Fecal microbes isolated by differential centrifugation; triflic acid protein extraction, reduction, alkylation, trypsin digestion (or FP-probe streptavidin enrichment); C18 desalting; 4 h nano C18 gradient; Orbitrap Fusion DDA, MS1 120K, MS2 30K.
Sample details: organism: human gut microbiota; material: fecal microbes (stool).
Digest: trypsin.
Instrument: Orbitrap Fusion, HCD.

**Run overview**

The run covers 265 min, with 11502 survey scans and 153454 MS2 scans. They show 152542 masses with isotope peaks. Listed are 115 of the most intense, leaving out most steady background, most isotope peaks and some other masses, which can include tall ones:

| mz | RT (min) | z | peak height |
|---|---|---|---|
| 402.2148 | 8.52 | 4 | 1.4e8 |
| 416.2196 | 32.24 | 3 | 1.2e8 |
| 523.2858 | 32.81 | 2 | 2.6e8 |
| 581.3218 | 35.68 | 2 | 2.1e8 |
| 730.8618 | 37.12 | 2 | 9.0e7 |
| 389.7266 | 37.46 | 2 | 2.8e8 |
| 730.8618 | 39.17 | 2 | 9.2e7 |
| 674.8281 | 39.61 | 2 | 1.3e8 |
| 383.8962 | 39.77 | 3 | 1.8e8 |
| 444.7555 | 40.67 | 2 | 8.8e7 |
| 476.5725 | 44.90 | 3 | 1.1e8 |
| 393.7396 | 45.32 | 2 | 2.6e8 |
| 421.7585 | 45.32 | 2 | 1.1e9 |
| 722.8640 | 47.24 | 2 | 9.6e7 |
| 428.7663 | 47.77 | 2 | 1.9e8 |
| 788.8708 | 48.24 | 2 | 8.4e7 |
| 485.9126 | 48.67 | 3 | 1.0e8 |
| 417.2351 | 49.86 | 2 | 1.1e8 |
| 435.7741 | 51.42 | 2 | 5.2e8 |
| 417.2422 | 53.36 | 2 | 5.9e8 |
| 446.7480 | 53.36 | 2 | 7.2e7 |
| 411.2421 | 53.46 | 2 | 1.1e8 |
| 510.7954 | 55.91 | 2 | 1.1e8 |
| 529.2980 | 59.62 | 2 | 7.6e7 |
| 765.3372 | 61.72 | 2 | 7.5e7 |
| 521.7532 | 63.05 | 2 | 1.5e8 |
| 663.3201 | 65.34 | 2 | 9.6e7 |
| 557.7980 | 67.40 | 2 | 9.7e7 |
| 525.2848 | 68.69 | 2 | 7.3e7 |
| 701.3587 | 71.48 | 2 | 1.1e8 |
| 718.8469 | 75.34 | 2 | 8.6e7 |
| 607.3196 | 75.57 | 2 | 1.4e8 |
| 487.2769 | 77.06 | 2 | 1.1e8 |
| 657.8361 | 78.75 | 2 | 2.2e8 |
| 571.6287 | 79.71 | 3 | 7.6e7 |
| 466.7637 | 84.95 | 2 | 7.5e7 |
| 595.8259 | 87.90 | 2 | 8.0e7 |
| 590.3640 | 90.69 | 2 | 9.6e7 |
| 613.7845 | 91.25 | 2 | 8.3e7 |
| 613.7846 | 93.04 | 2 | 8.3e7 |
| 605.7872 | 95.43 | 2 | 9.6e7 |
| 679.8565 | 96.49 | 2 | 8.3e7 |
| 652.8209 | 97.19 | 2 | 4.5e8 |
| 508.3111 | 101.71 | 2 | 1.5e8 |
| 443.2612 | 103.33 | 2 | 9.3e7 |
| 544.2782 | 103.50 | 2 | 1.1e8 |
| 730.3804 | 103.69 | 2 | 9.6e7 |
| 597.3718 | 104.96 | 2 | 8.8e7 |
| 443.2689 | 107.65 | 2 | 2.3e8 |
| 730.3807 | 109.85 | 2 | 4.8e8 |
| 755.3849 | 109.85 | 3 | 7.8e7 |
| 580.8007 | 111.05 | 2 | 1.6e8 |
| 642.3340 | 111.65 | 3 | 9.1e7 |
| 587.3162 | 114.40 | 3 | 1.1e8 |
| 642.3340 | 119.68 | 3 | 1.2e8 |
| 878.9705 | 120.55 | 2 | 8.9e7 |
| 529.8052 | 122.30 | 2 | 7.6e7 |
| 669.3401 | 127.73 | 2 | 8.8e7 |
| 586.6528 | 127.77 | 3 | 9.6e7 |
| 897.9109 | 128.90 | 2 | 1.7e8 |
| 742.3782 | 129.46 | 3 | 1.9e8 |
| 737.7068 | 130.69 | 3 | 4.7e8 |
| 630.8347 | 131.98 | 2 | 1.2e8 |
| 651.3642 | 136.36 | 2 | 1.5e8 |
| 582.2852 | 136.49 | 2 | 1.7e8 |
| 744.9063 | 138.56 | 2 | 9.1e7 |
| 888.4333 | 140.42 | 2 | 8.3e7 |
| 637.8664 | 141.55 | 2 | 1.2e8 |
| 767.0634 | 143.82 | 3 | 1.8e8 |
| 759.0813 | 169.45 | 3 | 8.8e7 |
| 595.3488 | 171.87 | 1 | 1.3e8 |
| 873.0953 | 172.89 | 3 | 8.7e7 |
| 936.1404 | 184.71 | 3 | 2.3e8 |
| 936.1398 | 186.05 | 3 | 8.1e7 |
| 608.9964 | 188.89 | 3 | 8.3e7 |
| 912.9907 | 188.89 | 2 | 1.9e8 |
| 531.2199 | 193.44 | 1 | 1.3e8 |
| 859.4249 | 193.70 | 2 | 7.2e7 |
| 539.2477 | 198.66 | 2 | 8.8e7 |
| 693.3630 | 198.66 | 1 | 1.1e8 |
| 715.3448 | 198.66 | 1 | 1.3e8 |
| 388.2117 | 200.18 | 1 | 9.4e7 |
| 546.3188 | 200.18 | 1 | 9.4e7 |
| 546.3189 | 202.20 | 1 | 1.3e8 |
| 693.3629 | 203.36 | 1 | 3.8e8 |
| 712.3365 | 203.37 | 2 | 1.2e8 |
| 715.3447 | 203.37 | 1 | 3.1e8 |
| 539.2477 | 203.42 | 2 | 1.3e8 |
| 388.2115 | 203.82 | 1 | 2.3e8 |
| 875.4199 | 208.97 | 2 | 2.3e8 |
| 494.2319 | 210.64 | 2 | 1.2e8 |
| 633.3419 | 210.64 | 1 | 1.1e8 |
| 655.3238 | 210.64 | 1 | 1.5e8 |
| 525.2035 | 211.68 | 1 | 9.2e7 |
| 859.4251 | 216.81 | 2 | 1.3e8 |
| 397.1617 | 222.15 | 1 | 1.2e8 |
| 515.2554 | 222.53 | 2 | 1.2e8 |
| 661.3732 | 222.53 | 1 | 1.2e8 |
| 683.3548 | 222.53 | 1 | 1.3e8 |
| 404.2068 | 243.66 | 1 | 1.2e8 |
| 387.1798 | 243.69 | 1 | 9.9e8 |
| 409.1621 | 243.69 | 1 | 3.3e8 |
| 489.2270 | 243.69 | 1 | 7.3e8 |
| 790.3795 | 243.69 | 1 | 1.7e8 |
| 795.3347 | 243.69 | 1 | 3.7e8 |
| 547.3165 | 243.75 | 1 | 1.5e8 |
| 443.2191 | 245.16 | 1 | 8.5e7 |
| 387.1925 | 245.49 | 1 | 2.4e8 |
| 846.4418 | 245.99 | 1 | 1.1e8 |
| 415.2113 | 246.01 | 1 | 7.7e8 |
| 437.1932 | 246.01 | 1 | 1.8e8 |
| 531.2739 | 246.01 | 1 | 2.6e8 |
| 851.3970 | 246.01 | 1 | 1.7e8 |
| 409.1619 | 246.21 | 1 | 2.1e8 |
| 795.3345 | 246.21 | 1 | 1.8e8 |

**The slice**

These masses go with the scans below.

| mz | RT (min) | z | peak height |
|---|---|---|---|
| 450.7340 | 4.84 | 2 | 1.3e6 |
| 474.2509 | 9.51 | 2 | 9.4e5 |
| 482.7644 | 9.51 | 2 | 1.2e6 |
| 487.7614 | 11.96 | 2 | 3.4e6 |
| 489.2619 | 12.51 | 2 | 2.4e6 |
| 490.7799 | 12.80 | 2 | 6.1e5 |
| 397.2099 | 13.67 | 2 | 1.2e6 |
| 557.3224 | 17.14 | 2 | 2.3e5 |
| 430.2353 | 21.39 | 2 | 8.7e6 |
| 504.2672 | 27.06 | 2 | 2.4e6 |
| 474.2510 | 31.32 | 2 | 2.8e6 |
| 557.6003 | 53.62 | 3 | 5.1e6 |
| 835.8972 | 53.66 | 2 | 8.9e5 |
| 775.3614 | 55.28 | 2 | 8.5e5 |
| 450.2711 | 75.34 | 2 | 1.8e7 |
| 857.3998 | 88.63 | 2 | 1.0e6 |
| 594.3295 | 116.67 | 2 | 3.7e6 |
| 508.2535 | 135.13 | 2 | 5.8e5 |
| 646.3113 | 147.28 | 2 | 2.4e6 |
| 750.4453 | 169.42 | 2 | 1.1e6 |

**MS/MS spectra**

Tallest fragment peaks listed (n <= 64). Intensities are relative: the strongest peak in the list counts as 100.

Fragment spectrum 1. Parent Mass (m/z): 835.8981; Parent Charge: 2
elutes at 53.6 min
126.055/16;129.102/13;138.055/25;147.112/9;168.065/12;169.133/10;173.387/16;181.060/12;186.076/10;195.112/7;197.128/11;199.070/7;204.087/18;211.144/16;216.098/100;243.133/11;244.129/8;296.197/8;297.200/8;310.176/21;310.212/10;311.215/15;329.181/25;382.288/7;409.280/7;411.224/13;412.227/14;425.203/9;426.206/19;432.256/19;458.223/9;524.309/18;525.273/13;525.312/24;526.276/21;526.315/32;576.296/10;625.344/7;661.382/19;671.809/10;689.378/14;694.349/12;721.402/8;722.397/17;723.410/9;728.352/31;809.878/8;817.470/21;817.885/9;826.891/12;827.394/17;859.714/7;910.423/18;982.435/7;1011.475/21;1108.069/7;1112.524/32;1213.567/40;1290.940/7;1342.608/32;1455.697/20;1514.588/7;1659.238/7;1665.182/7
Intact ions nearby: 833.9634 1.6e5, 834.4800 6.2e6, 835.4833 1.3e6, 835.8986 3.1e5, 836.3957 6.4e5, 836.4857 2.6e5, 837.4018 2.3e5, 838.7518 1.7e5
Best hit: SQLETTTSEFDREK
Confidence in the match: firm
Also possible: nothing close
Marked peaks:
| m/z | ion |
|---|---|
| 147.112 | y1 +K |
| 432.256 | y3 +RE |
| 694.349 | y5 +FD |
| 910.423 | y7 +SE |
| 1011.475 | y8 +T |
| 1112.524 | y9 +T |
| 1213.567 | y10 +T |
| 1342.608 | y11 +E |
| 671.809 | y11²⁺ |
| 1455.697 | y12 +L |
| 728.352 | y12²⁺ |
| 216.098 | b2 +SQ |
| 329.181 | b3 +L |
| 458.223 | b4 +E |
| 129.102 | y1-H2O |
| 199.070 | b2-NH3 |
| 826.891 | p-H2O²⁺ |
| 243.133 | internal LE |
| 827.394 | p-H2O²⁺ M+1 |

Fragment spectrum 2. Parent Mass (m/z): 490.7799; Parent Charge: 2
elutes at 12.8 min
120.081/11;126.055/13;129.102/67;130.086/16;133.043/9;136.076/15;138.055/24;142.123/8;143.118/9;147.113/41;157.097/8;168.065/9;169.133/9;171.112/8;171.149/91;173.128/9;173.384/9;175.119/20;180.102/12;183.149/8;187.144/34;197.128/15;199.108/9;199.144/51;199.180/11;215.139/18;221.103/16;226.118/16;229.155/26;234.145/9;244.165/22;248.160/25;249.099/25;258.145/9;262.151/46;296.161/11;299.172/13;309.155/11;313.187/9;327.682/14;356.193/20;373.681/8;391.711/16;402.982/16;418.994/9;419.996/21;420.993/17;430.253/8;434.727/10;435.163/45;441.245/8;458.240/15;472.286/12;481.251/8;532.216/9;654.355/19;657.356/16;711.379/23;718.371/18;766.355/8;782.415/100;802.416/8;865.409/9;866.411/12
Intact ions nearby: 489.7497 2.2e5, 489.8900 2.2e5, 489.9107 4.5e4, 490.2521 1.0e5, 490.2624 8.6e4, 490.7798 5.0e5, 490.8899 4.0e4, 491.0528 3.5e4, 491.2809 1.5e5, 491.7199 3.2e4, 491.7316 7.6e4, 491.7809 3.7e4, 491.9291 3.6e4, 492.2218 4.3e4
Best hit: VVAGPVSSHK
Confidence in the match: firm
Also possible: nothing close
Marked peaks:
| m/z | ion |
|---|---|
| 147.113 | y1 +K |
| 458.240 | y4 +SSH |
| 654.355 | y6 +PV |
| 327.682 | y6²⁺ |
| 711.379 | y7 +G |
| 356.193 | y7²⁺ |
| 782.415 | y8 +A |
| 391.711 | y8²⁺ |
| 441.245 | y9²⁺ +V |
| 199.144 | b2 +VV |
| 129.102 | y1-H2O |
| 130.086 | y1-NH3 |
| 171.149 | a2 |
| 226.118 | internal AGP |

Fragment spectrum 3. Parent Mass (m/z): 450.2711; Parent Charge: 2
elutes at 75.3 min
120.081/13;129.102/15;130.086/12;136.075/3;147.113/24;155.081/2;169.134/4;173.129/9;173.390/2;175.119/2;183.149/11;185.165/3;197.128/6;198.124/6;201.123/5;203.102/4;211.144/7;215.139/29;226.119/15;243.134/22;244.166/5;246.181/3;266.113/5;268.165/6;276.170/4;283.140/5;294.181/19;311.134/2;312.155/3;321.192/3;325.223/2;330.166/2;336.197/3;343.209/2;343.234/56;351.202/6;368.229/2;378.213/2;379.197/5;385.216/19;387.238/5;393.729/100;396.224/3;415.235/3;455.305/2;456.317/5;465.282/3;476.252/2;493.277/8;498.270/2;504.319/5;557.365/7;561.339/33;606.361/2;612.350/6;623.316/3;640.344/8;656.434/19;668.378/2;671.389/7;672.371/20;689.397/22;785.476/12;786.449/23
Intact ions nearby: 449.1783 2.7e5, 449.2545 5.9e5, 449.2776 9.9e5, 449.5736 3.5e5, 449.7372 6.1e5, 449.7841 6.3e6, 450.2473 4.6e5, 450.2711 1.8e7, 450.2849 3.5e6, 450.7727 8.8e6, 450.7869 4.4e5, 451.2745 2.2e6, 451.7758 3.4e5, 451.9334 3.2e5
Best hit: LPQGPLFK
Confidence in the match: firm
Also possible: nothing close
Marked peaks:
| m/z | ion |
|---|---|
| 147.113 | y1 +K |
| 294.181 | y2 +F |
| 504.319 | y4 +PL |
| 561.339 | y5 +G |
| 689.397 | y6 +Q |
| 786.449 | y7 +P |
| 393.729 | y7²⁺ |
| 211.144 | b2 +LP |
| 396.224 | b4 +QG |
| 493.277 | b5 +P |
| 606.361 | b6 +L |
| 129.102 | y1-H2O |
| 130.086 | y1-NH3 |
| 276.170 | y2-H2O |
| 672.371 | y6-NH3 |
| 385.216 | y7-NH3²⁺ |
| 321.192 | b3-H2O |
| 378.213 | b4-H2O |
| 379.197 | b4-NH3 |
| 476.252 | b5-NH3 |
| 183.149 | a2 |
| 368.229 | a4 |
| 465.282 | a5 |
| 155.081 | internal GP |
| 198.124 | internal PQ-CO |
| 226.119 | internal PQ |
| 268.165 | internal GPL |
| 283.140 | internal PQG |
| 415.235 | internal GPLF |
| 640.344 | internal PQGPLF |
| 120.081 | imm. F |

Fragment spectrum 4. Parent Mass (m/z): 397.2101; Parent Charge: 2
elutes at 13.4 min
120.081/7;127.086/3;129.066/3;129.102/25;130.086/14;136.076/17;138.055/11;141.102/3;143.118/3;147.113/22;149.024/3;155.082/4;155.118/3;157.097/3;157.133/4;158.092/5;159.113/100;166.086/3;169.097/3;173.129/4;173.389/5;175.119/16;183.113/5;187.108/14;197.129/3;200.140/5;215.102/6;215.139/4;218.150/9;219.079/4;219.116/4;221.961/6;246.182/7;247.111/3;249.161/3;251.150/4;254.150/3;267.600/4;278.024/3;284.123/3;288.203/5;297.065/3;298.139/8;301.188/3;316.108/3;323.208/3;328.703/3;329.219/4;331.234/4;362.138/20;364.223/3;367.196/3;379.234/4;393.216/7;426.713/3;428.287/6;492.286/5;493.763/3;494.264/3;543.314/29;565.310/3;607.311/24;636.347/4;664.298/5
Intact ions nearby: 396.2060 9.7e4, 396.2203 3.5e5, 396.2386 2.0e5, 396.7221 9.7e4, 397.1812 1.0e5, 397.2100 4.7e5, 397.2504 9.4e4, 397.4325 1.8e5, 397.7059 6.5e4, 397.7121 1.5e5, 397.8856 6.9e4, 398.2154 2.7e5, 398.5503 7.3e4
Best hit: SVDVM(ox)VK
Confidence in the match: firm
Also possible: nothing close
Marked peaks:
| m/z | ion |
|---|---|
| 147.113 | y1 +K |
| 246.182 | y2 +V |
| 393.216 | y3 +M(ox) |
| 492.286 | y4 +V |
| 607.311 | y5 +D |
| 187.108 | b2 +SV |
| 129.102 | y1-H2O |
| 130.086 | y1-NH3 |
| 329.219 | y3-CH4SO |
| 428.287 | y4-CH4SO |
| 543.314 | y5-CH4SO |
| 169.097 | b2-H2O |
| 284.123 | b3-H2O |
| 159.113 | a2 |
| 362.138 | internal DVM(ox) |

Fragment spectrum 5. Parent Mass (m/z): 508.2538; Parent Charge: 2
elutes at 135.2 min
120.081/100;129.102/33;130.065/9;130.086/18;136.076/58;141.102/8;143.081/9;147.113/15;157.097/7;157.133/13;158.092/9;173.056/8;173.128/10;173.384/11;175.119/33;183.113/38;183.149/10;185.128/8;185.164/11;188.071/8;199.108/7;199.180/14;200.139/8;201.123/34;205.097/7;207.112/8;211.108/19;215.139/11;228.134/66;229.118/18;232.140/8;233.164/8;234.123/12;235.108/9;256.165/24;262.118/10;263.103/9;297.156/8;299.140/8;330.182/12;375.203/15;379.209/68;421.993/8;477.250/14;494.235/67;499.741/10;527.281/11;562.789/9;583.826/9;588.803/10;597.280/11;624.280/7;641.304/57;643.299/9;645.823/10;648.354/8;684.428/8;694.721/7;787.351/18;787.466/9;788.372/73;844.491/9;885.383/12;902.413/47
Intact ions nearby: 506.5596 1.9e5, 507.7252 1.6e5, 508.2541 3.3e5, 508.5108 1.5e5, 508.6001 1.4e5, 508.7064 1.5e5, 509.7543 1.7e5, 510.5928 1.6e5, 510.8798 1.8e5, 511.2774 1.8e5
Best hit: INFFDGFR
Confidence in the match: good
Also possible: LNFFDGFR (speculative)
These differ only by I and L, which have the same mass.
Marked peaks (best match):
| m/z | ion |
|---|---|
| 175.119 | y1 +R |
| 379.209 | y3 +GF |
| 494.235 | y4 +D |
| 641.304 | y5 +F |
| 788.372 | y6 +F |
| 902.413 | y7 +N |
| 228.134 | b2 +IN |
| 375.203 | b3 +F |
| 158.092 | y1-NH3 |
| 624.280 | y5-NH3 |
| 885.383 | y7-NH3 |
| 211.108 | b2-NH3 |
| 200.139 | a2 |
| 499.741 | p-NH3²⁺ |
| 173.056 | internal DG |
| 205.097 | internal GF |
| 234.123 | internal NF-CO |
| 235.108 | internal FD-CO |
| 262.118 | internal NF |
| 263.103 | internal FD |
| 120.081 | imm. F |

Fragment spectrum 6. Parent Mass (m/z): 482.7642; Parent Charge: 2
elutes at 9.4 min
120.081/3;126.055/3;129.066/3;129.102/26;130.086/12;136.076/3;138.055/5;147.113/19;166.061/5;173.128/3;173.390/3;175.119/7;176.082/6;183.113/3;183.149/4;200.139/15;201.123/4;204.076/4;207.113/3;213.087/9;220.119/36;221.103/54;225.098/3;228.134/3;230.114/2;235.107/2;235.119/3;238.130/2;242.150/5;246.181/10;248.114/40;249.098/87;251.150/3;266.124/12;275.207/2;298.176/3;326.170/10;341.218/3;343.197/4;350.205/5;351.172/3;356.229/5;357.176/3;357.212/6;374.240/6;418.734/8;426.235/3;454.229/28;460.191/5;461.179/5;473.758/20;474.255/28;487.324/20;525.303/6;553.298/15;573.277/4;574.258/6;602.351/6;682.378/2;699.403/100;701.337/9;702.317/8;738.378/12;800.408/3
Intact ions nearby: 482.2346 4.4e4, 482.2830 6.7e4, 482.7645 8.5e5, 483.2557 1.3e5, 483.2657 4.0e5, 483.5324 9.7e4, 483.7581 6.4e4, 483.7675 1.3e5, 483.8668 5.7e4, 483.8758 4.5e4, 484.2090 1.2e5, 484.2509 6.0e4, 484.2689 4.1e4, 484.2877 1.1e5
Best hit: QHPDIQVK
Confidence in the match: firm
Also possible: nothing close
Marked peaks:
| m/z | ion |
|---|---|
| 147.113 | y1 +K |
| 246.181 | y2 +V |
| 374.240 | y3 +Q |
| 487.324 | y4 +I |
| 602.351 | y5 +D |
| 699.403 | y6 +P |
| 350.205 | y6²⁺ |
| 418.734 | y7²⁺ +H |
| 266.124 | b2 +QH |
| 129.102 | y1-H2O |
| 130.086 | y1-NH3 |
| 356.229 | y3-H2O |
| 357.212 | y3-NH3 |
| 682.378 | y6-NH3 |
| 248.114 | b2-H2O |
| 249.098 | b2-NH3 |
| 460.191 | b4-H2O |
| 461.179 | b4-NH3 |
| 573.277 | b5-H2O |
| 574.258 | b5-NH3 |
| 701.337 | b6-H2O |
| 702.317 | b6-NH3 |
| 351.172 | b6-H2O²⁺ |
| 800.408 | b7-H2O |
| 238.130 | a2 |
| 473.758 | p-H2O²⁺ |
| 474.255 | p-NH3²⁺ |
| 200.139 | internal QV-CO |
| 213.087 | internal PD |
| 228.134 | internal QV |
| 235.119 | internal HP |
| 242.150 | internal IQ |
| 326.170 | internal PDI |
| 341.218 | internal IQV |
| 357.176 | internal DIQ |
| 454.229 | internal PDIQ |
| 553.298 | internal PDIQV |

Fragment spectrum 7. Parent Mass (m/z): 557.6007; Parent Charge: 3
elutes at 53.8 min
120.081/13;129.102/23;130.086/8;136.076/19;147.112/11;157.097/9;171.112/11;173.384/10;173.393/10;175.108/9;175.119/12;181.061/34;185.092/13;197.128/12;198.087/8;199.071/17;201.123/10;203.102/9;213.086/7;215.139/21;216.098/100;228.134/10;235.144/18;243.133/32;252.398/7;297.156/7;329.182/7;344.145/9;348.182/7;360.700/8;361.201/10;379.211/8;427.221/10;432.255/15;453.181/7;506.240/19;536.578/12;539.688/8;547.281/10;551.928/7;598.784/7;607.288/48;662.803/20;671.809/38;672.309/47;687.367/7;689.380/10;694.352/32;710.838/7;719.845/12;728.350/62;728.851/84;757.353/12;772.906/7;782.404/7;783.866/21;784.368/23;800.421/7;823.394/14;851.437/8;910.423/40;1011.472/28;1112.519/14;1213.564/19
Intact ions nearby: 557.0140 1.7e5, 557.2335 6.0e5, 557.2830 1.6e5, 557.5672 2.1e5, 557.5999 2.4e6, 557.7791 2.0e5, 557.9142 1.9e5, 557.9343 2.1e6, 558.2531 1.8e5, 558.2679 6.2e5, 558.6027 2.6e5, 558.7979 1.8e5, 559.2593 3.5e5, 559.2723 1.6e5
The same neutral mass as scan 1, at another charge and at about the same time. Shared peaks include that scan's y3, y5, y7, y8, y9, y10, y11²⁺ and y12²⁺.
Best hit: SQLETTTSEFDREK
Confidence in the match: firm
Also possible: nothing close
Marked peaks:
| m/z | ion |
|---|---|
| 147.112 | y1 +K |
| 432.255 | y3 +RE |
| 547.281 | y4 +D |
| 694.352 | y5 +F |
| 823.394 | y6 +E |
| 910.423 | y7 +S |
| 1011.472 | y8 +T |
| 506.240 | y8²⁺ |
| 1112.519 | y9 +T |
| 1213.564 | y10 +T |
| 607.288 | y10²⁺ |
| 671.809 | y11²⁺ +E |
| 728.350 | y12²⁺ +L |
| 216.098 | b2 +SQ |
| 329.182 | b3 +L |
| 129.102 | y1-H2O |
| 130.086 | y1-NH3 |
| 662.803 | y11-H2O²⁺ |
| 783.866 | y13-NH3²⁺ |
| 198.087 | b2-H2O |
| 199.071 | b2-NH3 |
| 551.928 | p-NH3³⁺ |
| 175.108 | internal TT-CO |
| 185.092 | internal TT-H2O |
| 203.102 | internal TT |
| 215.139 | internal LE-CO |
| 243.133 | internal LE |
| 120.081 | imm. F |
| 672.309 | y11²⁺ M+1 |
| 728.851 | y12²⁺ M+1 |
| 784.368 | y13-NH3²⁺ M+1 |

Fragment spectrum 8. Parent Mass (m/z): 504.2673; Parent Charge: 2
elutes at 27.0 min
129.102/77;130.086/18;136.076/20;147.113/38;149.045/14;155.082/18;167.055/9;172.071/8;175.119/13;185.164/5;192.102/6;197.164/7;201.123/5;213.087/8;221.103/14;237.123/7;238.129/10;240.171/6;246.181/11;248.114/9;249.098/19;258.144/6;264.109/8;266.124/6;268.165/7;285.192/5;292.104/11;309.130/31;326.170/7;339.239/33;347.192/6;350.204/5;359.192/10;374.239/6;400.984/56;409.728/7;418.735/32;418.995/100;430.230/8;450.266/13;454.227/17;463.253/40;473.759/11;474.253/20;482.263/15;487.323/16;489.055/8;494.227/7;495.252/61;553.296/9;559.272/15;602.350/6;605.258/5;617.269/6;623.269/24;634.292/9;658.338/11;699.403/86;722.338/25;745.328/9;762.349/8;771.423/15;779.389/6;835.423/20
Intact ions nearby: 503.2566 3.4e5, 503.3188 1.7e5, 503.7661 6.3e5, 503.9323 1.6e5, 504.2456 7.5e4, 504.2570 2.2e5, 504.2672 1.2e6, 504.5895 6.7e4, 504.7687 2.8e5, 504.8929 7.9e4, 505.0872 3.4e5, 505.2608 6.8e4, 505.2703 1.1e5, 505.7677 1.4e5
Relative to scan 6, the neutral mass is about 43.01 Da heavier. The peaks in common include that scan's y1, y2, y3, y4, y5, y6, y6²⁺ and y7²⁺. Moved by the same mass: that scan's b2 to 309.130.
Best hit: (carb)-QHPDIQVK
Confidence in the match: fair
Also possible: nothing close
Marked peaks:
| m/z | ion |
|---|---|
| 147.113 | y1 +K |
| 246.181 | y2 +V |
| 374.239 | y3 +Q |
| 487.323 | y4 +I |
| 602.350 | y5 +D |
| 699.403 | y6 +P |
| 350.204 | y6²⁺ |
| 418.735 | y7²⁺ +H |
| 172.071 | b1 +(carb)-Q |
| 309.130 | b2 +H |
| 634.292 | b5 +PDI |
| 762.349 | b6 +Q |
| 129.102 | y1-H2O |
| 130.086 | y1-NH3 |
| 409.728 | y7-H2O²⁺ |
| 292.104 | b2-NH3 |
| 617.269 | b5-NH3 |
| 745.328 | b6-NH3 |
| 326.170 | internal PDI |
| 454.227 | internal PDIQ |
| 553.296 | internal PDIQV |

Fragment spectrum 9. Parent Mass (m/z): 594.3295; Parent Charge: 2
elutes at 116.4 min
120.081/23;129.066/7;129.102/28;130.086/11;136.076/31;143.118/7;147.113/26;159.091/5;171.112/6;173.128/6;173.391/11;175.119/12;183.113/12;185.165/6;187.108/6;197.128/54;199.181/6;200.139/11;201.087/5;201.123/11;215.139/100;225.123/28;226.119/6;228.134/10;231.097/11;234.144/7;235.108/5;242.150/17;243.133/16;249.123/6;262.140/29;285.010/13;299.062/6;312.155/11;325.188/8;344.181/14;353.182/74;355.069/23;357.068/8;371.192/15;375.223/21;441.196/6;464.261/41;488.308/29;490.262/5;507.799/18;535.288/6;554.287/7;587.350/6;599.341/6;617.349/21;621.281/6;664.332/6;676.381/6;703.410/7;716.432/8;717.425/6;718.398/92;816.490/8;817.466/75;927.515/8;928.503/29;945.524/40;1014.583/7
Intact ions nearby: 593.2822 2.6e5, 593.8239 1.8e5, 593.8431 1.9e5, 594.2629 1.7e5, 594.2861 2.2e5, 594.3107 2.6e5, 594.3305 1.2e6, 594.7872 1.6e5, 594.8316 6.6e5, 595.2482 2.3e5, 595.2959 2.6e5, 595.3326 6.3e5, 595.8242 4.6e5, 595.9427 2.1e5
Best hit: EIQVTELLDK
Confidence in the match: firm
Also possible: nothing close
Marked peaks:
| m/z | ion |
|---|---|
| 147.113 | y1 +K |
| 262.140 | y2 +D |
| 375.223 | y3 +L |
| 488.308 | y4 +L |
| 617.349 | y5 +E |
| 718.398 | y6 +T |
| 817.466 | y7 +V |
| 945.524 | y8 +Q |
| 243.133 | b2 +EI |
| 371.192 | b3 +Q |
| 129.102 | y1-H2O |
| 130.086 | y1-NH3 |
| 599.341 | y5-H2O |
| 927.515 | y8-H2O |
| 928.503 | y8-NH3 |
| 464.261 | y8-H2O²⁺ |
| 225.123 | b2-H2O |
| 353.182 | b3-H2O |
| 554.287 | b5-NH3 |
| 215.139 | a2 |
| 173.128 | internal VT-CO |
| 183.113 | internal VT-H2O |
| 200.139 | internal QV-CO |
| 201.123 | internal VT |
| 228.134 | internal QV |
| 231.097 | internal TE |
| 242.150 | internal IQ |
| 344.181 | internal TEL |

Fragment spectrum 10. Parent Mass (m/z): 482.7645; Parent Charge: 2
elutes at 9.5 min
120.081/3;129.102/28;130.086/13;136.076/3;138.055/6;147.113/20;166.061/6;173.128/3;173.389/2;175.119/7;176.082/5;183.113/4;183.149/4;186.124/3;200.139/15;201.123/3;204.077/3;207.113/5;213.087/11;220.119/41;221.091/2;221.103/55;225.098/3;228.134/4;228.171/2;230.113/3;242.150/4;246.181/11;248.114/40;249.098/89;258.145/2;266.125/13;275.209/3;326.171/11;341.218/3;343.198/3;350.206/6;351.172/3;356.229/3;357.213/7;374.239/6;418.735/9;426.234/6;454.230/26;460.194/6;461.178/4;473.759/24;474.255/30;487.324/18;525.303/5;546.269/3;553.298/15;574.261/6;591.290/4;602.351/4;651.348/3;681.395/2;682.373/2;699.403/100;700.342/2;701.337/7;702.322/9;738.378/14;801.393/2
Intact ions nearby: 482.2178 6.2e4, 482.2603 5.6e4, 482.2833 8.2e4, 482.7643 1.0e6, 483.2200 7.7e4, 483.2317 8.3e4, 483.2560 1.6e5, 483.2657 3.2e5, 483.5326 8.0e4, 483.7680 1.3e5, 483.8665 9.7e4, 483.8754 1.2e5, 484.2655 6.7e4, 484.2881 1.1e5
Same precursor as scan 6 and at about the same time. Recurring here: scan 6's y1, y2, y3, y4, y5, y6, y6²⁺ and y7²⁺.
Best hit: QHPDIQVK
Confidence in the match: firm
Also possible: nothing close
Marked peaks:
| m/z | ion |
|---|---|
| 147.113 | y1 +K |
| 246.181 | y2 +V |
| 374.239 | y3 +Q |
| 487.324 | y4 +I |
| 602.351 | y5 +D |
| 699.403 | y6 +P |
| 350.206 | y6²⁺ |
| 418.735 | y7²⁺ +H |
| 266.125 | b2 +QH |
| 591.290 | b5 +PDI |
| 129.102 | y1-H2O |
| 130.086 | y1-NH3 |
| 228.171 | y2-H2O |
| 356.229 | y3-H2O |
| 357.213 | y3-NH3 |
| 681.395 | y6-H2O |
| 682.373 | y6-NH3 |
| 248.114 | b2-H2O |
| 249.098 | b2-NH3 |
| 460.194 | b4-H2O |
| 461.178 | b4-NH3 |
| 574.261 | b5-NH3 |
| 701.337 | b6-H2O |
| 702.322 | b6-NH3 |
| 351.172 | b6-H2O²⁺ |
| 801.393 | b7-NH3 |
| 473.759 | p-H2O²⁺ |
| 474.255 | p-NH3²⁺ |
| 200.139 | internal QV-CO |
| 213.087 | internal PD |
| 228.134 | internal QV |
| 242.150 | internal IQ |
| 326.171 | internal PDI |
| 341.218 | internal IQV |
| 454.230 | internal PDIQ |
| 553.298 | internal PDIQV |

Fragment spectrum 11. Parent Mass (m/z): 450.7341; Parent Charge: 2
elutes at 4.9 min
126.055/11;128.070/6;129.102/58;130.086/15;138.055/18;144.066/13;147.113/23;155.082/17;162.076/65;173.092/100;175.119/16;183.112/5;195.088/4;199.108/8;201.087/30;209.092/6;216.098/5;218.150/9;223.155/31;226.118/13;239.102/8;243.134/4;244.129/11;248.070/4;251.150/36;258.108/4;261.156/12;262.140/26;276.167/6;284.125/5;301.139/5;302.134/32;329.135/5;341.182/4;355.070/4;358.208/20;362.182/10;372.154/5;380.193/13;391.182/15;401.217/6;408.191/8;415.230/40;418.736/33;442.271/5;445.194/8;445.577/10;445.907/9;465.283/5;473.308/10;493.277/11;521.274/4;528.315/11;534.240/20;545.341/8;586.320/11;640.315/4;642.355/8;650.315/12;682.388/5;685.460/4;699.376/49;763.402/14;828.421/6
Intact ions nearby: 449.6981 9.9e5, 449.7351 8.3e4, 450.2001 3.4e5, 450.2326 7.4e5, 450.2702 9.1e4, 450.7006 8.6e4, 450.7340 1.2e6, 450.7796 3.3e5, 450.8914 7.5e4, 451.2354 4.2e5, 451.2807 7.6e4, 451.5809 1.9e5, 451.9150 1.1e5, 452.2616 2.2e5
Best hit: IHELM(ox)NK
Confidence in the match: good
Also possible: HIELM(ox)NK (speculative)
Two adjacent residues could be the other way round.
Marked peaks (best match):
| m/z | ion |
|---|---|
| 147.113 | y1 +K |
| 261.156 | y2 +N |
| 408.191 | y3 +M(ox) |
| 521.274 | y4 +L |
| 650.315 | y5 +E |
| 251.150 | b2 +IH |
| 380.193 | b3 +E |
| 493.277 | b4 +L |
| 640.315 | b5 +M(ox) |
| 129.102 | y1-H2O |
| 130.086 | y1-NH3 |
| 244.129 | y2-NH3 |
| 586.320 | y5-CH4SO |
| 362.182 | b3-H2O |
| 223.155 | a2 |
| 465.283 | a4 |
| 418.736 | p-CH4SO²⁺ |

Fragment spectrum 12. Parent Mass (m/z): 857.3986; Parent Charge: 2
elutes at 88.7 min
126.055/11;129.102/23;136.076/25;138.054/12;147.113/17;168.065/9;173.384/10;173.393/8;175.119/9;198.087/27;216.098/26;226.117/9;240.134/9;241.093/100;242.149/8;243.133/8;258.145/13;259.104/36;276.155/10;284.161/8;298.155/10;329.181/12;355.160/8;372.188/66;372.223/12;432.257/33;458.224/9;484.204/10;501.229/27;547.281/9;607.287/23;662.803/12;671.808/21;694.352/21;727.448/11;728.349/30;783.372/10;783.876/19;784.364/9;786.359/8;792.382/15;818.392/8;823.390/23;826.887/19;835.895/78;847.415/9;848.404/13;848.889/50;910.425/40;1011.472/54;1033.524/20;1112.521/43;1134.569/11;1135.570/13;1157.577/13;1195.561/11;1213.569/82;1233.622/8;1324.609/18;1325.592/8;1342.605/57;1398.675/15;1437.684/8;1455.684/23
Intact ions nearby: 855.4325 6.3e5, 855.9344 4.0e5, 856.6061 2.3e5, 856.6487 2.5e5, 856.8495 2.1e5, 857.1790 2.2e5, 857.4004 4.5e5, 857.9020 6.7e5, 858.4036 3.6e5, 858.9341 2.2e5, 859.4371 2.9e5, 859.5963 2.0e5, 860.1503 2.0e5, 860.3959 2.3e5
Against scan 1, this peptide measures about 43.00 Da heavier. The peaks in common include scan 1's y7, y8, y9, y10, y11, y11²⁺, y12 and y12²⁺. Shifted by that mass: that scan's b2 to 259.104, b3 to 372.188, b4 to 501.229.
Best hit: (carb)-SQLETTTSEFDREK
Confidence in the match: good
Also possible: nothing close
Marked peaks:
| m/z | ion |
|---|---|
| 147.113 | y1 +K |
| 276.155 | y2 +E |
| 432.257 | y3 +R |
| 547.281 | y4 +D |
| 694.352 | y5 +F |
| 823.390 | y6 +E |
| 910.425 | y7 +S |
| 1011.472 | y8 +T |
| 1112.521 | y9 +T |
| 1213.569 | y10 +T |
| 607.287 | y10²⁺ |
| 1342.605 | y11 +E |
| 671.808 | y11²⁺ |
| 1455.684 | y12 +L |
| 728.349 | y12²⁺ |
| 792.382 | y13²⁺ +Q |
| 259.104 | b2 +(carb)-SQ |
| 372.188 | b3 +L |
| 501.229 | b4 +E |
| 129.102 | y1-H2O |
| 258.145 | y2-H2O |
| 1195.561 | y10-H2O |
| 1324.609 | y11-H2O |
| 1325.592 | y11-NH3 |
| 662.803 | y11-H2O²⁺ |
| 1437.684 | y12-H2O |
| 783.372 | y13-H2O²⁺ |
| 241.093 | b2-H2O |
| 355.160 | b3-NH3 |
| 484.204 | b4-NH3 |
| 786.359 | b7-H2O |
| 848.889 | p-NH3²⁺ |
| 242.149 | internal QL |
| 243.133 | internal LE |

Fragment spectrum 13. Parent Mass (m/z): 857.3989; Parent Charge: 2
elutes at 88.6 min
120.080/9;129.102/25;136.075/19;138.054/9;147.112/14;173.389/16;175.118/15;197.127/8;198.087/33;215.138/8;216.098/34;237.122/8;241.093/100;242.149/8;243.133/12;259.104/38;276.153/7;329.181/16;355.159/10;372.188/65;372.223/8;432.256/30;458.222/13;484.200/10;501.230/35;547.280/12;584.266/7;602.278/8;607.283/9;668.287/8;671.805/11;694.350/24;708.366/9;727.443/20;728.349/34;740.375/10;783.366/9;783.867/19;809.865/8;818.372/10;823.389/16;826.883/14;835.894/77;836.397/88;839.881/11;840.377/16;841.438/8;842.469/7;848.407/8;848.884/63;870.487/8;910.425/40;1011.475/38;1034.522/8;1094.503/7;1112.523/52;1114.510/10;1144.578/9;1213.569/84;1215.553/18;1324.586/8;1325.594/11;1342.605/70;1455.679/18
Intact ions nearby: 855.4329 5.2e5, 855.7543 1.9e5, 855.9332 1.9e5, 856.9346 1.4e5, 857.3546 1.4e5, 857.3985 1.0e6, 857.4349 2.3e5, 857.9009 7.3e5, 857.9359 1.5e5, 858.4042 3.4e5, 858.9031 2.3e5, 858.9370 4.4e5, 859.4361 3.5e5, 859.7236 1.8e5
Same precursor as scan 12 and at about the same time. Shared peaks include scan 12's y8, y9, y10, y10²⁺, y11, y11²⁺, y12 and y12²⁺.
Best hit: (carb)-SQLETTTSEFDREK
Confidence in the match: good
Also possible: nothing close
Marked peaks:
| m/z | ion |
|---|---|
| 147.112 | y1 +K |
| 276.153 | y2 +E |
| 432.256 | y3 +R |
| 547.280 | y4 +D |
| 694.350 | y5 +F |
| 823.389 | y6 +E |
| 910.425 | y7 +S |
| 1011.475 | y8 +T |
| 1112.523 | y9 +T |
| 1213.569 | y10 +T |
| 607.283 | y10²⁺ |
| 1342.605 | y11 +E |
| 671.805 | y11²⁺ |
| 1455.679 | y12 +L |
| 728.349 | y12²⁺ |
| 259.104 | b2 +(carb)-SQ |
| 372.188 | b3 +L |
| 501.230 | b4 +E |
| 602.278 | b5 +T |
| 129.102 | y1-H2O |
| 1094.503 | y9-H2O |
| 1324.586 | y11-H2O |
| 1325.594 | y11-NH3 |
| 783.366 | y13-H2O²⁺ |
| 783.867 | y13-NH3²⁺ |
| 241.093 | b2-H2O |
| 355.159 | b3-NH3 |
| 484.200 | b4-NH3 |
| 584.266 | b5-H2O |
| 848.884 | p-NH3²⁺ |
| 215.138 | internal LE-CO |
| 242.149 | internal QL |
| 243.133 | internal LE |
| 120.080 | imm. F |

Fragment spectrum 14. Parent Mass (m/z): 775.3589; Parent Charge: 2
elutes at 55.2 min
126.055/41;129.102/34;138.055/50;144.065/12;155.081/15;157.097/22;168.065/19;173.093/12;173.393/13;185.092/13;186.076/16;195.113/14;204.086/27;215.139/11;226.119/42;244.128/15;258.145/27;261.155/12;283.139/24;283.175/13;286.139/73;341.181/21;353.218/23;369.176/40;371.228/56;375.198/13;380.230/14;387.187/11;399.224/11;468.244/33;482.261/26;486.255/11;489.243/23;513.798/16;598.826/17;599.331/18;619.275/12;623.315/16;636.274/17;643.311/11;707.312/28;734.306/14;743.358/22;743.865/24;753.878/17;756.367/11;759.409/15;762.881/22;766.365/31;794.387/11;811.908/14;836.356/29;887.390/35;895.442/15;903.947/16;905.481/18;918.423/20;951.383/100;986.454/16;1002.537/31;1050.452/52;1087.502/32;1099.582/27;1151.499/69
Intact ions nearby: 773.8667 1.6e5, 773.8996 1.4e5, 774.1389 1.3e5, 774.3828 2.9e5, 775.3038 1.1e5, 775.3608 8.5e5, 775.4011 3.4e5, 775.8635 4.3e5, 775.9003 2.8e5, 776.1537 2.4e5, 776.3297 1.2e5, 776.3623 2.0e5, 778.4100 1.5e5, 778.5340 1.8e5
Best hit: LDGLTVDEAM(ox)NNNK
Confidence in the match: firm
Also possible: nothing close
Marked peaks:
| m/z | ion |
|---|---|
| 261.155 | y2 +NK |
| 375.198 | y3 +N |
| 489.243 | y4 +N |
| 636.274 | y5 +M(ox) |
| 707.312 | y6 +A |
| 836.356 | y7 +E |
| 951.383 | y8 +D |
| 1050.452 | y9 +V |
| 1151.499 | y10 +T |
| 286.139 | b3 +LDG |
| 399.224 | b4 +L |
| 129.102 | y1-H2O |
| 244.128 | y2-NH3 |
| 643.311 | y6-CH4SO |
| 887.390 | y8-CH4SO |
| 986.454 | y9-CH4SO |
| 1087.502 | y10-CH4SO |
| 482.261 | b5-H2O |
| 258.145 | a3 |
| 371.228 | a4 |
| 743.358 | p-CH4SO²⁺ |
| 387.187 | internal DGLT |
| 743.865 | p-CH4SO²⁺ M+1 |

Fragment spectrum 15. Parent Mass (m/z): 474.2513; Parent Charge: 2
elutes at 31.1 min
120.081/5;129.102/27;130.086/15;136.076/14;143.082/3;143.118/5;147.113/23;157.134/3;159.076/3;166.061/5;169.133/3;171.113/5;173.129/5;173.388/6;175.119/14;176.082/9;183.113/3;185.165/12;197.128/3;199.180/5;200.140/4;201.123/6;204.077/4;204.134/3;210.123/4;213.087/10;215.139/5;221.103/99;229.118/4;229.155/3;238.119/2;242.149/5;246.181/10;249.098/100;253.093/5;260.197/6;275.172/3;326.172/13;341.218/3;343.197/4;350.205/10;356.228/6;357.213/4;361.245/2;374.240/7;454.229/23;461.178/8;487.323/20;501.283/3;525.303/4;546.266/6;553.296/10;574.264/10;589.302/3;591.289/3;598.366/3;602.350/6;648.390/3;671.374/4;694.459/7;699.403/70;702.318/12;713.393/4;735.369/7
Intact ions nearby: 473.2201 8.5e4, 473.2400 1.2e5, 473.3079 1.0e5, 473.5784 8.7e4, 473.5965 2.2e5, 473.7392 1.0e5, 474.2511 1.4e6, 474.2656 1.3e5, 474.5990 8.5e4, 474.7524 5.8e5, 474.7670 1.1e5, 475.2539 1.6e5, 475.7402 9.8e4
Relative to scan 6, the neutral mass is about 17.03 Da lighter. Shared peaks include that scan's y1, y2, y3, y4, y5, y6 and y6²⁺. Moved by the same mass: scan 6's b2 to 249.098.
Best hit: (pyro)-QHPDIQVK
Confidence in the match: firm
Also possible: nothing close
Marked peaks:
| m/z | ion |
|---|---|
| 147.113 | y1 +K |
| 246.181 | y2 +V |
| 374.240 | y3 +Q |
| 487.323 | y4 +I |
| 602.350 | y5 +D |
| 699.403 | y6 +P |
| 350.205 | y6²⁺ |
| 249.098 | b2 +(pyro)-QH |
| 461.178 | b4 +PD |
| 574.264 | b5 +I |
| 702.318 | b6 +Q |
| 129.102 | y1-H2O |
| 130.086 | y1-NH3 |
| 229.155 | y2-NH3 |
| 356.228 | y3-H2O |
| 357.213 | y3-NH3 |
| 221.103 | a2 |
| 546.266 | a5 |
| 201.123 | internal DI-CO |
| 213.087 | internal PD |
| 229.118 | internal DI |
| 242.149 | internal IQ |
| 326.172 | internal PDI |
| 341.218 | internal IQV |
| 454.229 | internal PDIQ |
| 553.296 | internal PDIQV |

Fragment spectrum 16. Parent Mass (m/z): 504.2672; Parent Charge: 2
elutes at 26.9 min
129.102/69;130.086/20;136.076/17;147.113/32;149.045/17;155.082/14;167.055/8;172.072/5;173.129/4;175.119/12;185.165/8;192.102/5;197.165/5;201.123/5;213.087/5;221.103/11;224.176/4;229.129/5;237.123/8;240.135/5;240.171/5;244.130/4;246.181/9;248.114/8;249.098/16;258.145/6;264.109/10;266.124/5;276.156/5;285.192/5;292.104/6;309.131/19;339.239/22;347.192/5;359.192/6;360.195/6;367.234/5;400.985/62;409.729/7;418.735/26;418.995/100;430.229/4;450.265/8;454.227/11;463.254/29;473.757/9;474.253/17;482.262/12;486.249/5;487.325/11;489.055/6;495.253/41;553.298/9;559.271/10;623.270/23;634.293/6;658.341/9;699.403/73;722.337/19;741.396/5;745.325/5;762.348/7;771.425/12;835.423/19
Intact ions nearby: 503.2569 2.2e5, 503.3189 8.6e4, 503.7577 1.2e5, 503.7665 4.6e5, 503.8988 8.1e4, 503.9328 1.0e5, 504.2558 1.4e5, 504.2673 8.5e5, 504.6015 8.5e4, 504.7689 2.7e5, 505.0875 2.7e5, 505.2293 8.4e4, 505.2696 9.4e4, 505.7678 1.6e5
Compared with scan 10, this peptide measures about 43.01 Da heavier. Shared peaks include scan 10's y1, y2, y4, y6 and y7²⁺. Moved by the same mass: scan 10's b2 to 309.131, b5 to 634.293.
Best hit: (carb)-QHPDIQVK
Confidence in the match: good
Also possible: nothing close
Marked peaks:
| m/z | ion |
|---|---|
| 147.113 | y1 +K |
| 246.181 | y2 +V |
| 487.325 | y4 +IQ |
| 699.403 | y6 +PD |
| 418.735 | y7²⁺ +H |
| 172.072 | b1 +(carb)-Q |
| 309.131 | b2 +H |
| 634.293 | b5 +PDI |
| 762.348 | b6 +Q |
| 129.102 | y1-H2O |
| 130.086 | y1-NH3 |
| 409.729 | y7-H2O²⁺ |
| 292.104 | b2-NH3 |
| 745.325 | b6-NH3 |
| 454.227 | internal PDIQ |
| 553.298 | internal PDIQV |

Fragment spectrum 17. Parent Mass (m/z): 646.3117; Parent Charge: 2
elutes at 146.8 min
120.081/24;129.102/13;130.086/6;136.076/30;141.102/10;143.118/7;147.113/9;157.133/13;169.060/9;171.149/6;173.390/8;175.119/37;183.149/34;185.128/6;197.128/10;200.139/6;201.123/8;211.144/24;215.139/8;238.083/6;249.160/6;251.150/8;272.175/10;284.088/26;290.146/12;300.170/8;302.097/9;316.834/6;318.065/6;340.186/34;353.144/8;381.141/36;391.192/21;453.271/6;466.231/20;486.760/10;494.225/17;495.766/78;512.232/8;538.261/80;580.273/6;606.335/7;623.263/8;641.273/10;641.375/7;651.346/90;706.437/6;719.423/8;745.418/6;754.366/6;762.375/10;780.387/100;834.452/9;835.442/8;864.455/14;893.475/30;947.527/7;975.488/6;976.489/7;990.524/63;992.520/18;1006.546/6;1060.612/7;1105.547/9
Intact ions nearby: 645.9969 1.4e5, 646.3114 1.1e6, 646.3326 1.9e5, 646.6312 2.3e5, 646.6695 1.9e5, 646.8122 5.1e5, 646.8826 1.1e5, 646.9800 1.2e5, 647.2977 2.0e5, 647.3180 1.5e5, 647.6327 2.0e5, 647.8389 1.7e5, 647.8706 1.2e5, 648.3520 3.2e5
Best hit: EGDPLEIFTDR
Confidence in the match: firm
Also possible: nothing close
Marked peaks:
| m/z | ion |
|---|---|
| 175.119 | y1 +R |
| 290.146 | y2 +D |
| 391.192 | y3 +T |
| 538.261 | y4 +F |
| 651.346 | y5 +I |
| 780.387 | y6 +E |
| 893.475 | y7 +L |
| 990.524 | y8 +P |
| 495.766 | y8²⁺ |
| 1105.547 | y9 +D |
| 302.097 | b3 +EGD |
| 512.232 | b5 +PL |
| 641.273 | b6 +E |
| 754.366 | b7 +I |
| 762.375 | y6-H2O |
| 486.760 | y8-H2O²⁺ |
| 169.060 | b2-H2O |
| 284.088 | b3-H2O |
| 381.141 | b4-H2O |
| 494.225 | b5-H2O |
| 623.263 | b6-H2O |
| 183.149 | internal PL-CO |
| 211.144 | internal PL |
| 340.186 | internal PLE |
| 453.271 | internal PLEI |
| 120.081 | imm. F |

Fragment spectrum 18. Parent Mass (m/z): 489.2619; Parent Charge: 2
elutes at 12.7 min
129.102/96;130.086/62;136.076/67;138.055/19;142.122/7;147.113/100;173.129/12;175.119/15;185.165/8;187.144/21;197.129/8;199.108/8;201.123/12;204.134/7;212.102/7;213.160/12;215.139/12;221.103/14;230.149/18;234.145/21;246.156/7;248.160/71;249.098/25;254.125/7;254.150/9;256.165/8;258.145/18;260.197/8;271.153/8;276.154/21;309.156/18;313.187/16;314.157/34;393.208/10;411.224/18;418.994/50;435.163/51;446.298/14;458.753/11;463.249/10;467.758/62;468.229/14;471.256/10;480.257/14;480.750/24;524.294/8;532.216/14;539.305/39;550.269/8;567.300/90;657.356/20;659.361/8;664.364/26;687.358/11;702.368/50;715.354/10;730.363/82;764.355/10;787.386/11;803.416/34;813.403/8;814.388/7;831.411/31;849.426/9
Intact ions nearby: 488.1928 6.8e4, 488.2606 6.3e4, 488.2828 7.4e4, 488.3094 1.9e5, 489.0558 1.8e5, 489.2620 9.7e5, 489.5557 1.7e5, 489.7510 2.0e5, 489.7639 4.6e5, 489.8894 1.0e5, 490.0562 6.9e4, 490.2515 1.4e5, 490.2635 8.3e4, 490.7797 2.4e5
Best hit: (carb)-NRPGVYTK
Confidence in the match: fair
Also possible: nothing close
Marked peaks:
| m/z | ion |
|---|---|
| 147.113 | y1 +K |
| 248.160 | y2 +T |
| 411.224 | y3 +Y |
| 664.364 | y6 +PGV |
| 314.157 | b2 +(carb)-NR |
| 468.229 | b4 +PG |
| 567.300 | b5 +V |
| 730.363 | b6 +Y |
| 831.411 | b7 +T |
| 129.102 | y1-H2O |
| 130.086 | y1-NH3 |
| 230.149 | y2-H2O |
| 550.269 | b5-NH3 |
| 813.403 | b7-H2O |
| 814.388 | b7-NH3 |
| 539.305 | a5 |
| 702.368 | a6 |
| 803.416 | a7 |
| 480.257 | p-H2O²⁺ |
| 480.750 | p-NH3²⁺ |
| 254.150 | internal PGV |
| 136.076 | imm. Y |

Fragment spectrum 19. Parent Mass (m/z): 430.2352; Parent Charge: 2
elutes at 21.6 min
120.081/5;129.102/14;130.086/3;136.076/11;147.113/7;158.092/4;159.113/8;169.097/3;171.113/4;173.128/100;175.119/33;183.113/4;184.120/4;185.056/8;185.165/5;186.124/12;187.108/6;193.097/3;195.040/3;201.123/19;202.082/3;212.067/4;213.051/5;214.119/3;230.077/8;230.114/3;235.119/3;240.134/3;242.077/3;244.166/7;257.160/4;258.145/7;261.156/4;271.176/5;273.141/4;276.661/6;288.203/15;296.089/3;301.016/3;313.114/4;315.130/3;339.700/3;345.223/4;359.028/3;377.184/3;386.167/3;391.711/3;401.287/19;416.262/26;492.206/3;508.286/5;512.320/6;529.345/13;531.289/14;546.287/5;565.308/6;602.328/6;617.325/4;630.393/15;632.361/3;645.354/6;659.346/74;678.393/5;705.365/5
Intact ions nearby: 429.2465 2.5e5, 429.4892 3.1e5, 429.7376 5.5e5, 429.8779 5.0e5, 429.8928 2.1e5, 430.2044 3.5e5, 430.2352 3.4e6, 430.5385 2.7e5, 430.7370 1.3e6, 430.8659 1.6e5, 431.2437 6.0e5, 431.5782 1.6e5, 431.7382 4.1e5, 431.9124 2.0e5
Best hit: SLGADAAVR
Confidence in the match: firm
Also possible: nothing close
Marked peaks:
| m/z | ion |
|---|---|
| 175.119 | y1 +R |
| 345.223 | y3 +AV |
| 416.262 | y4 +A |
| 531.289 | y5 +D |
| 602.328 | y6 +A |
| 659.346 | y7 +G |
| 201.123 | b2 +SL |
| 258.145 | b3 +G |
| 158.092 | y1-NH3 |
| 257.160 | y2-NH3 |
| 183.113 | b2-H2O |
| 240.134 | b3-H2O |
| 173.128 | a2 |
| 171.113 | internal LG |
| 315.130 | internal GADA |

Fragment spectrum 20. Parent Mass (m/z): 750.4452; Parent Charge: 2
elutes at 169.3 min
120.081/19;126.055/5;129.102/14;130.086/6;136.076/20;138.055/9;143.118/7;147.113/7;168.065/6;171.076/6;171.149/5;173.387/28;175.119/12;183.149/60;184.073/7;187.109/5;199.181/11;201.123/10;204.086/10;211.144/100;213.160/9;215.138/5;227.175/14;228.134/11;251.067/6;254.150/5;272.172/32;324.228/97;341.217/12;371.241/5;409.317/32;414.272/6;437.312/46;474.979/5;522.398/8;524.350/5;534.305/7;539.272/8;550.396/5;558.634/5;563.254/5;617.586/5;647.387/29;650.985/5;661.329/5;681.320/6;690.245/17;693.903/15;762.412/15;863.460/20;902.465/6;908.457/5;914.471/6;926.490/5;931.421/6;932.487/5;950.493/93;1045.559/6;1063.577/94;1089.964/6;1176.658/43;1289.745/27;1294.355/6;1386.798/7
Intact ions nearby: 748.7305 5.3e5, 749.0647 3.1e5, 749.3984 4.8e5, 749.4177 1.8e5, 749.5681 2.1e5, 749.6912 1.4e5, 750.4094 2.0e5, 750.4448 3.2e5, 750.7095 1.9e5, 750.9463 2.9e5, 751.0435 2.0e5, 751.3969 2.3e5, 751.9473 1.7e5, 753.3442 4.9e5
Best hit: IPLILSTDIYVPR
Confidence in the match: firm
Also possible: nothing close
Marked peaks:
| m/z | ion |
|---|---|
| 175.119 | y1 +R |
| 272.172 | y2 +P |
| 371.241 | y3 +V |
| 534.305 | y4 +Y |
| 647.387 | y5 +I |
| 762.412 | y6 +D |
| 863.460 | y7 +T |
| 950.493 | y8 +S |
| 1063.577 | y9 +L |
| 1176.658 | y10 +I |
| 1289.745 | y11 +L |
| 1386.798 | y12 +P |
| 693.903 | y12²⁺ |
| 211.144 | b2 +IP |
| 324.228 | b3 +L |
| 437.312 | b4 +I |
| 550.396 | b5 +L |
| 932.487 | y8-H2O |
| 1045.559 | y9-H2O |
| 183.149 | a2 |
| 409.317 | a4 |
| 522.398 | a5 |
| 199.181 | internal LI-CO |
| 201.123 | internal LS |
| 227.175 | internal LI |
| 136.076 | imm. Y |

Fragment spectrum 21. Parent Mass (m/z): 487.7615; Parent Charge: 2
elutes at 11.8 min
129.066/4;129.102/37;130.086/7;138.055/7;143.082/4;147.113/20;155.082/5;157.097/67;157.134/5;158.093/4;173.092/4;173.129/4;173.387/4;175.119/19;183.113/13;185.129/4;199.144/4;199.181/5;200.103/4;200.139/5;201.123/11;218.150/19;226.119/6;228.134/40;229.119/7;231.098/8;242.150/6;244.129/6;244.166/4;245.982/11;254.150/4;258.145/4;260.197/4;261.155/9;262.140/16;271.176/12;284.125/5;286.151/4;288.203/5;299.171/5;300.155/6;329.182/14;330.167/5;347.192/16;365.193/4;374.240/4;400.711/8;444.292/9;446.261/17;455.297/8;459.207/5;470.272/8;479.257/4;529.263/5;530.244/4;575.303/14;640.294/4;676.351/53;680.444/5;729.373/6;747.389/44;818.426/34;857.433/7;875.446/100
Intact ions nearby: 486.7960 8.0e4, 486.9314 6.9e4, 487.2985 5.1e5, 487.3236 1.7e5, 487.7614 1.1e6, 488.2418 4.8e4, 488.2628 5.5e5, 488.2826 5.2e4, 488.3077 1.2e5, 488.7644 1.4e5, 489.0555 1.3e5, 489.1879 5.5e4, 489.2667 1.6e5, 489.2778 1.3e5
Best hit: VGAATEVEAK
Confidence in the match: firm
Also possible: nothing close
Marked peaks:
| m/z | ion |
|---|---|
| 147.113 | y1 +K |
| 218.150 | y2 +A |
| 347.192 | y3 +E |
| 446.261 | y4 +V |
| 575.303 | y5 +E |
| 676.351 | y6 +T |
| 747.389 | y7 +A |
| 818.426 | y8 +A |
| 875.446 | y9 +G |
| 157.097 | b2 +VG |
| 228.134 | b3 +A |
| 299.171 | b4 +A |
| 529.263 | b6 +TE |
| 130.086 | y1-NH3 |
| 201.123 | y2-NH3 |
| 329.182 | y3-H2O |
| 330.167 | y3-NH3 |
| 729.373 | y7-H2O |
| 365.193 | y7-H2O²⁺ |
| 400.711 | y8-H2O²⁺ |
| 857.433 | y9-H2O |
| 129.102 | a2 |
| 200.139 | a3 |
| 271.176 | a4 |
| 129.066 | internal GA |
| 143.082 | internal AA |
| 155.082 | internal AT-H2O |
| 173.092 | internal AT |
| 200.103 | internal GAA |
| 226.119 | internal AAT-H2O |
| 229.119 | internal EV |
| 231.098 | internal TE |
| 244.129 | internal AAT |
| 300.155 | internal VEA |
| 459.207 | internal TEVE |

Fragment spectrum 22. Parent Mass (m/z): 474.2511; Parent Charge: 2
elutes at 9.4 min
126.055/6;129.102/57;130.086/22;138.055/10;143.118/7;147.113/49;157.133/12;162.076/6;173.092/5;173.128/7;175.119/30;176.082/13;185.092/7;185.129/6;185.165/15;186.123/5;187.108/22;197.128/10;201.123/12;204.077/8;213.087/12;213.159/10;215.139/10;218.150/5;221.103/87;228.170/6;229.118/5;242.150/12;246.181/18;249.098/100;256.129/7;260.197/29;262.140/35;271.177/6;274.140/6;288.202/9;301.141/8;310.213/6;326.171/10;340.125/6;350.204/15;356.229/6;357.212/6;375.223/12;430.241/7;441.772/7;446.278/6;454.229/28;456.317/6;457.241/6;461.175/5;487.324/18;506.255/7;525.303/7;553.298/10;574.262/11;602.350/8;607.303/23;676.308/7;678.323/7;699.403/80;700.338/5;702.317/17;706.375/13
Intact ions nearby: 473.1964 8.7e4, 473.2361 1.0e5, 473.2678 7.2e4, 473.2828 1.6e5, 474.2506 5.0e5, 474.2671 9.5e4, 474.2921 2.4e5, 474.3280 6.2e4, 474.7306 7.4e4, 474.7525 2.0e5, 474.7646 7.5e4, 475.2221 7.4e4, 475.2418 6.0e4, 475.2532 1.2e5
Same precursor as scan 15, but 22 min earlier. The peaks in common include scan 15's b5, b6, y1, y2, y4, y5, y6 and y6²⁺.
Best hit: (pyro)-QHPDIQVK
Confidence in the match: firm
Also possible: nothing close
Marked peaks:
| m/z | ion |
|---|---|
| 147.113 | y1 +K |
| 246.181 | y2 +V |
| 487.324 | y4 +IQ |
| 602.350 | y5 +D |
| 699.403 | y6 +P |
| 350.204 | y6²⁺ |
| 249.098 | b2 +(pyro)-QH |
| 461.175 | b4 +PD |
| 574.262 | b5 +I |
| 702.317 | b6 +Q |
| 129.102 | y1-H2O |
| 130.086 | y1-NH3 |
| 228.170 | y2-H2O |
| 356.229 | y3-H2O |
| 357.212 | y3-NH3 |
| 221.103 | a2 |
| 185.092 | internal PD-CO |
| 201.123 | internal DI-CO |
| 213.087 | internal PD |
| 229.118 | internal DI |
| 242.150 | internal IQ |
| 326.171 | internal PDI |
| 454.229 | internal PDIQ |
| 553.298 | internal PDIQV |

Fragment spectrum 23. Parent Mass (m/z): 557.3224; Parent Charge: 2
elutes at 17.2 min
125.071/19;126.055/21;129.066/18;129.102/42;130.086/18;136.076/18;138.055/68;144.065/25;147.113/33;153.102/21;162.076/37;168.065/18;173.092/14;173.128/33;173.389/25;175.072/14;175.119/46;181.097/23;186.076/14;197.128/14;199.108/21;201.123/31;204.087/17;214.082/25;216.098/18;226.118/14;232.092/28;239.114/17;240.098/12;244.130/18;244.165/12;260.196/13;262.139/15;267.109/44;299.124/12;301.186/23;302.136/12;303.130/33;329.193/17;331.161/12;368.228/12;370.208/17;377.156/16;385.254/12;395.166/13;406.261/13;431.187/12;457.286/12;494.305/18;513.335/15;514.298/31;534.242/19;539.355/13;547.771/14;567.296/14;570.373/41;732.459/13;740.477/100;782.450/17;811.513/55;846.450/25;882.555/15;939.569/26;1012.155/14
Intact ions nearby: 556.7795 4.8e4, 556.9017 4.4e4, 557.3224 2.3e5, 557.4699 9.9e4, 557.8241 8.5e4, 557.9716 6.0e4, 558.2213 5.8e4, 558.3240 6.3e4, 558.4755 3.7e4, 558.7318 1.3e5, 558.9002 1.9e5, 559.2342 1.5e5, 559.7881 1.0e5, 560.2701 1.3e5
Best hit: SSGAAGIIRPGK
Confidence in the match: firm
Also possible: nothing close
Marked peaks:
| m/z | ion |
|---|---|
| 147.113 | y1 +K |
| 301.186 | y3 +PG |
| 457.286 | y4 +R |
| 570.373 | y5 +I |
| 740.477 | y7 +GI |
| 811.513 | y8 +A |
| 406.261 | y8²⁺ |
| 882.555 | y9 +A |
| 939.569 | y10 +G |
| 175.072 | b2 +SS |
| 232.092 | b3 +G |
| 303.130 | b4 +A |
| 431.187 | b6 +AG |
| 129.102 | y1-H2O |
| 130.086 | y1-NH3 |
| 214.082 | b3-H2O |
| 216.098 | internal SGA |

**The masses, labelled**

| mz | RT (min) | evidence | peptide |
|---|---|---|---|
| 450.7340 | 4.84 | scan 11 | IHELM(ox)NK |
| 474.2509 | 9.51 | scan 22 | (pyro)-QHPDIQVK |
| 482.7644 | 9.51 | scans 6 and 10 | QHPDIQVK |
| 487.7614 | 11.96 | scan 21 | VGAATEVEAK |
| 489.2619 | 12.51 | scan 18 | (carb)-NRPGVYTK (uncertain) |
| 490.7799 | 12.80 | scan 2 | VVAGPVSSHK |
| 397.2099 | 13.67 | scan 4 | SVDVM(ox)VK |
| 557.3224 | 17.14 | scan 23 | SSGAAGIIRPGK |
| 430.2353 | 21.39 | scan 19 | SLGADAAVR |
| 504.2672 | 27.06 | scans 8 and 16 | (carb)-QHPDIQVK |
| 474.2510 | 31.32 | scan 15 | (pyro)-QHPDIQVK |
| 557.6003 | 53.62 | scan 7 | SQLETTTSEFDREK |
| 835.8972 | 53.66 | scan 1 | SQLETTTSEFDREK |
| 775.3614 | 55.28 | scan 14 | LDGLTVDEAM(ox)NNNK |
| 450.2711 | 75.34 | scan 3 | LPQGPLFK |
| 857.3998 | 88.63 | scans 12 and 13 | (carb)-SQLETTTSEFDREK |
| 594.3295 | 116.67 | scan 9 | EIQVTELLDK |
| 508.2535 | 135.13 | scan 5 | INFFDGFR |
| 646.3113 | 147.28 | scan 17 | EGDPLEIFTDR |
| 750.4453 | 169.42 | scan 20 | IPLILSTDIYVPR |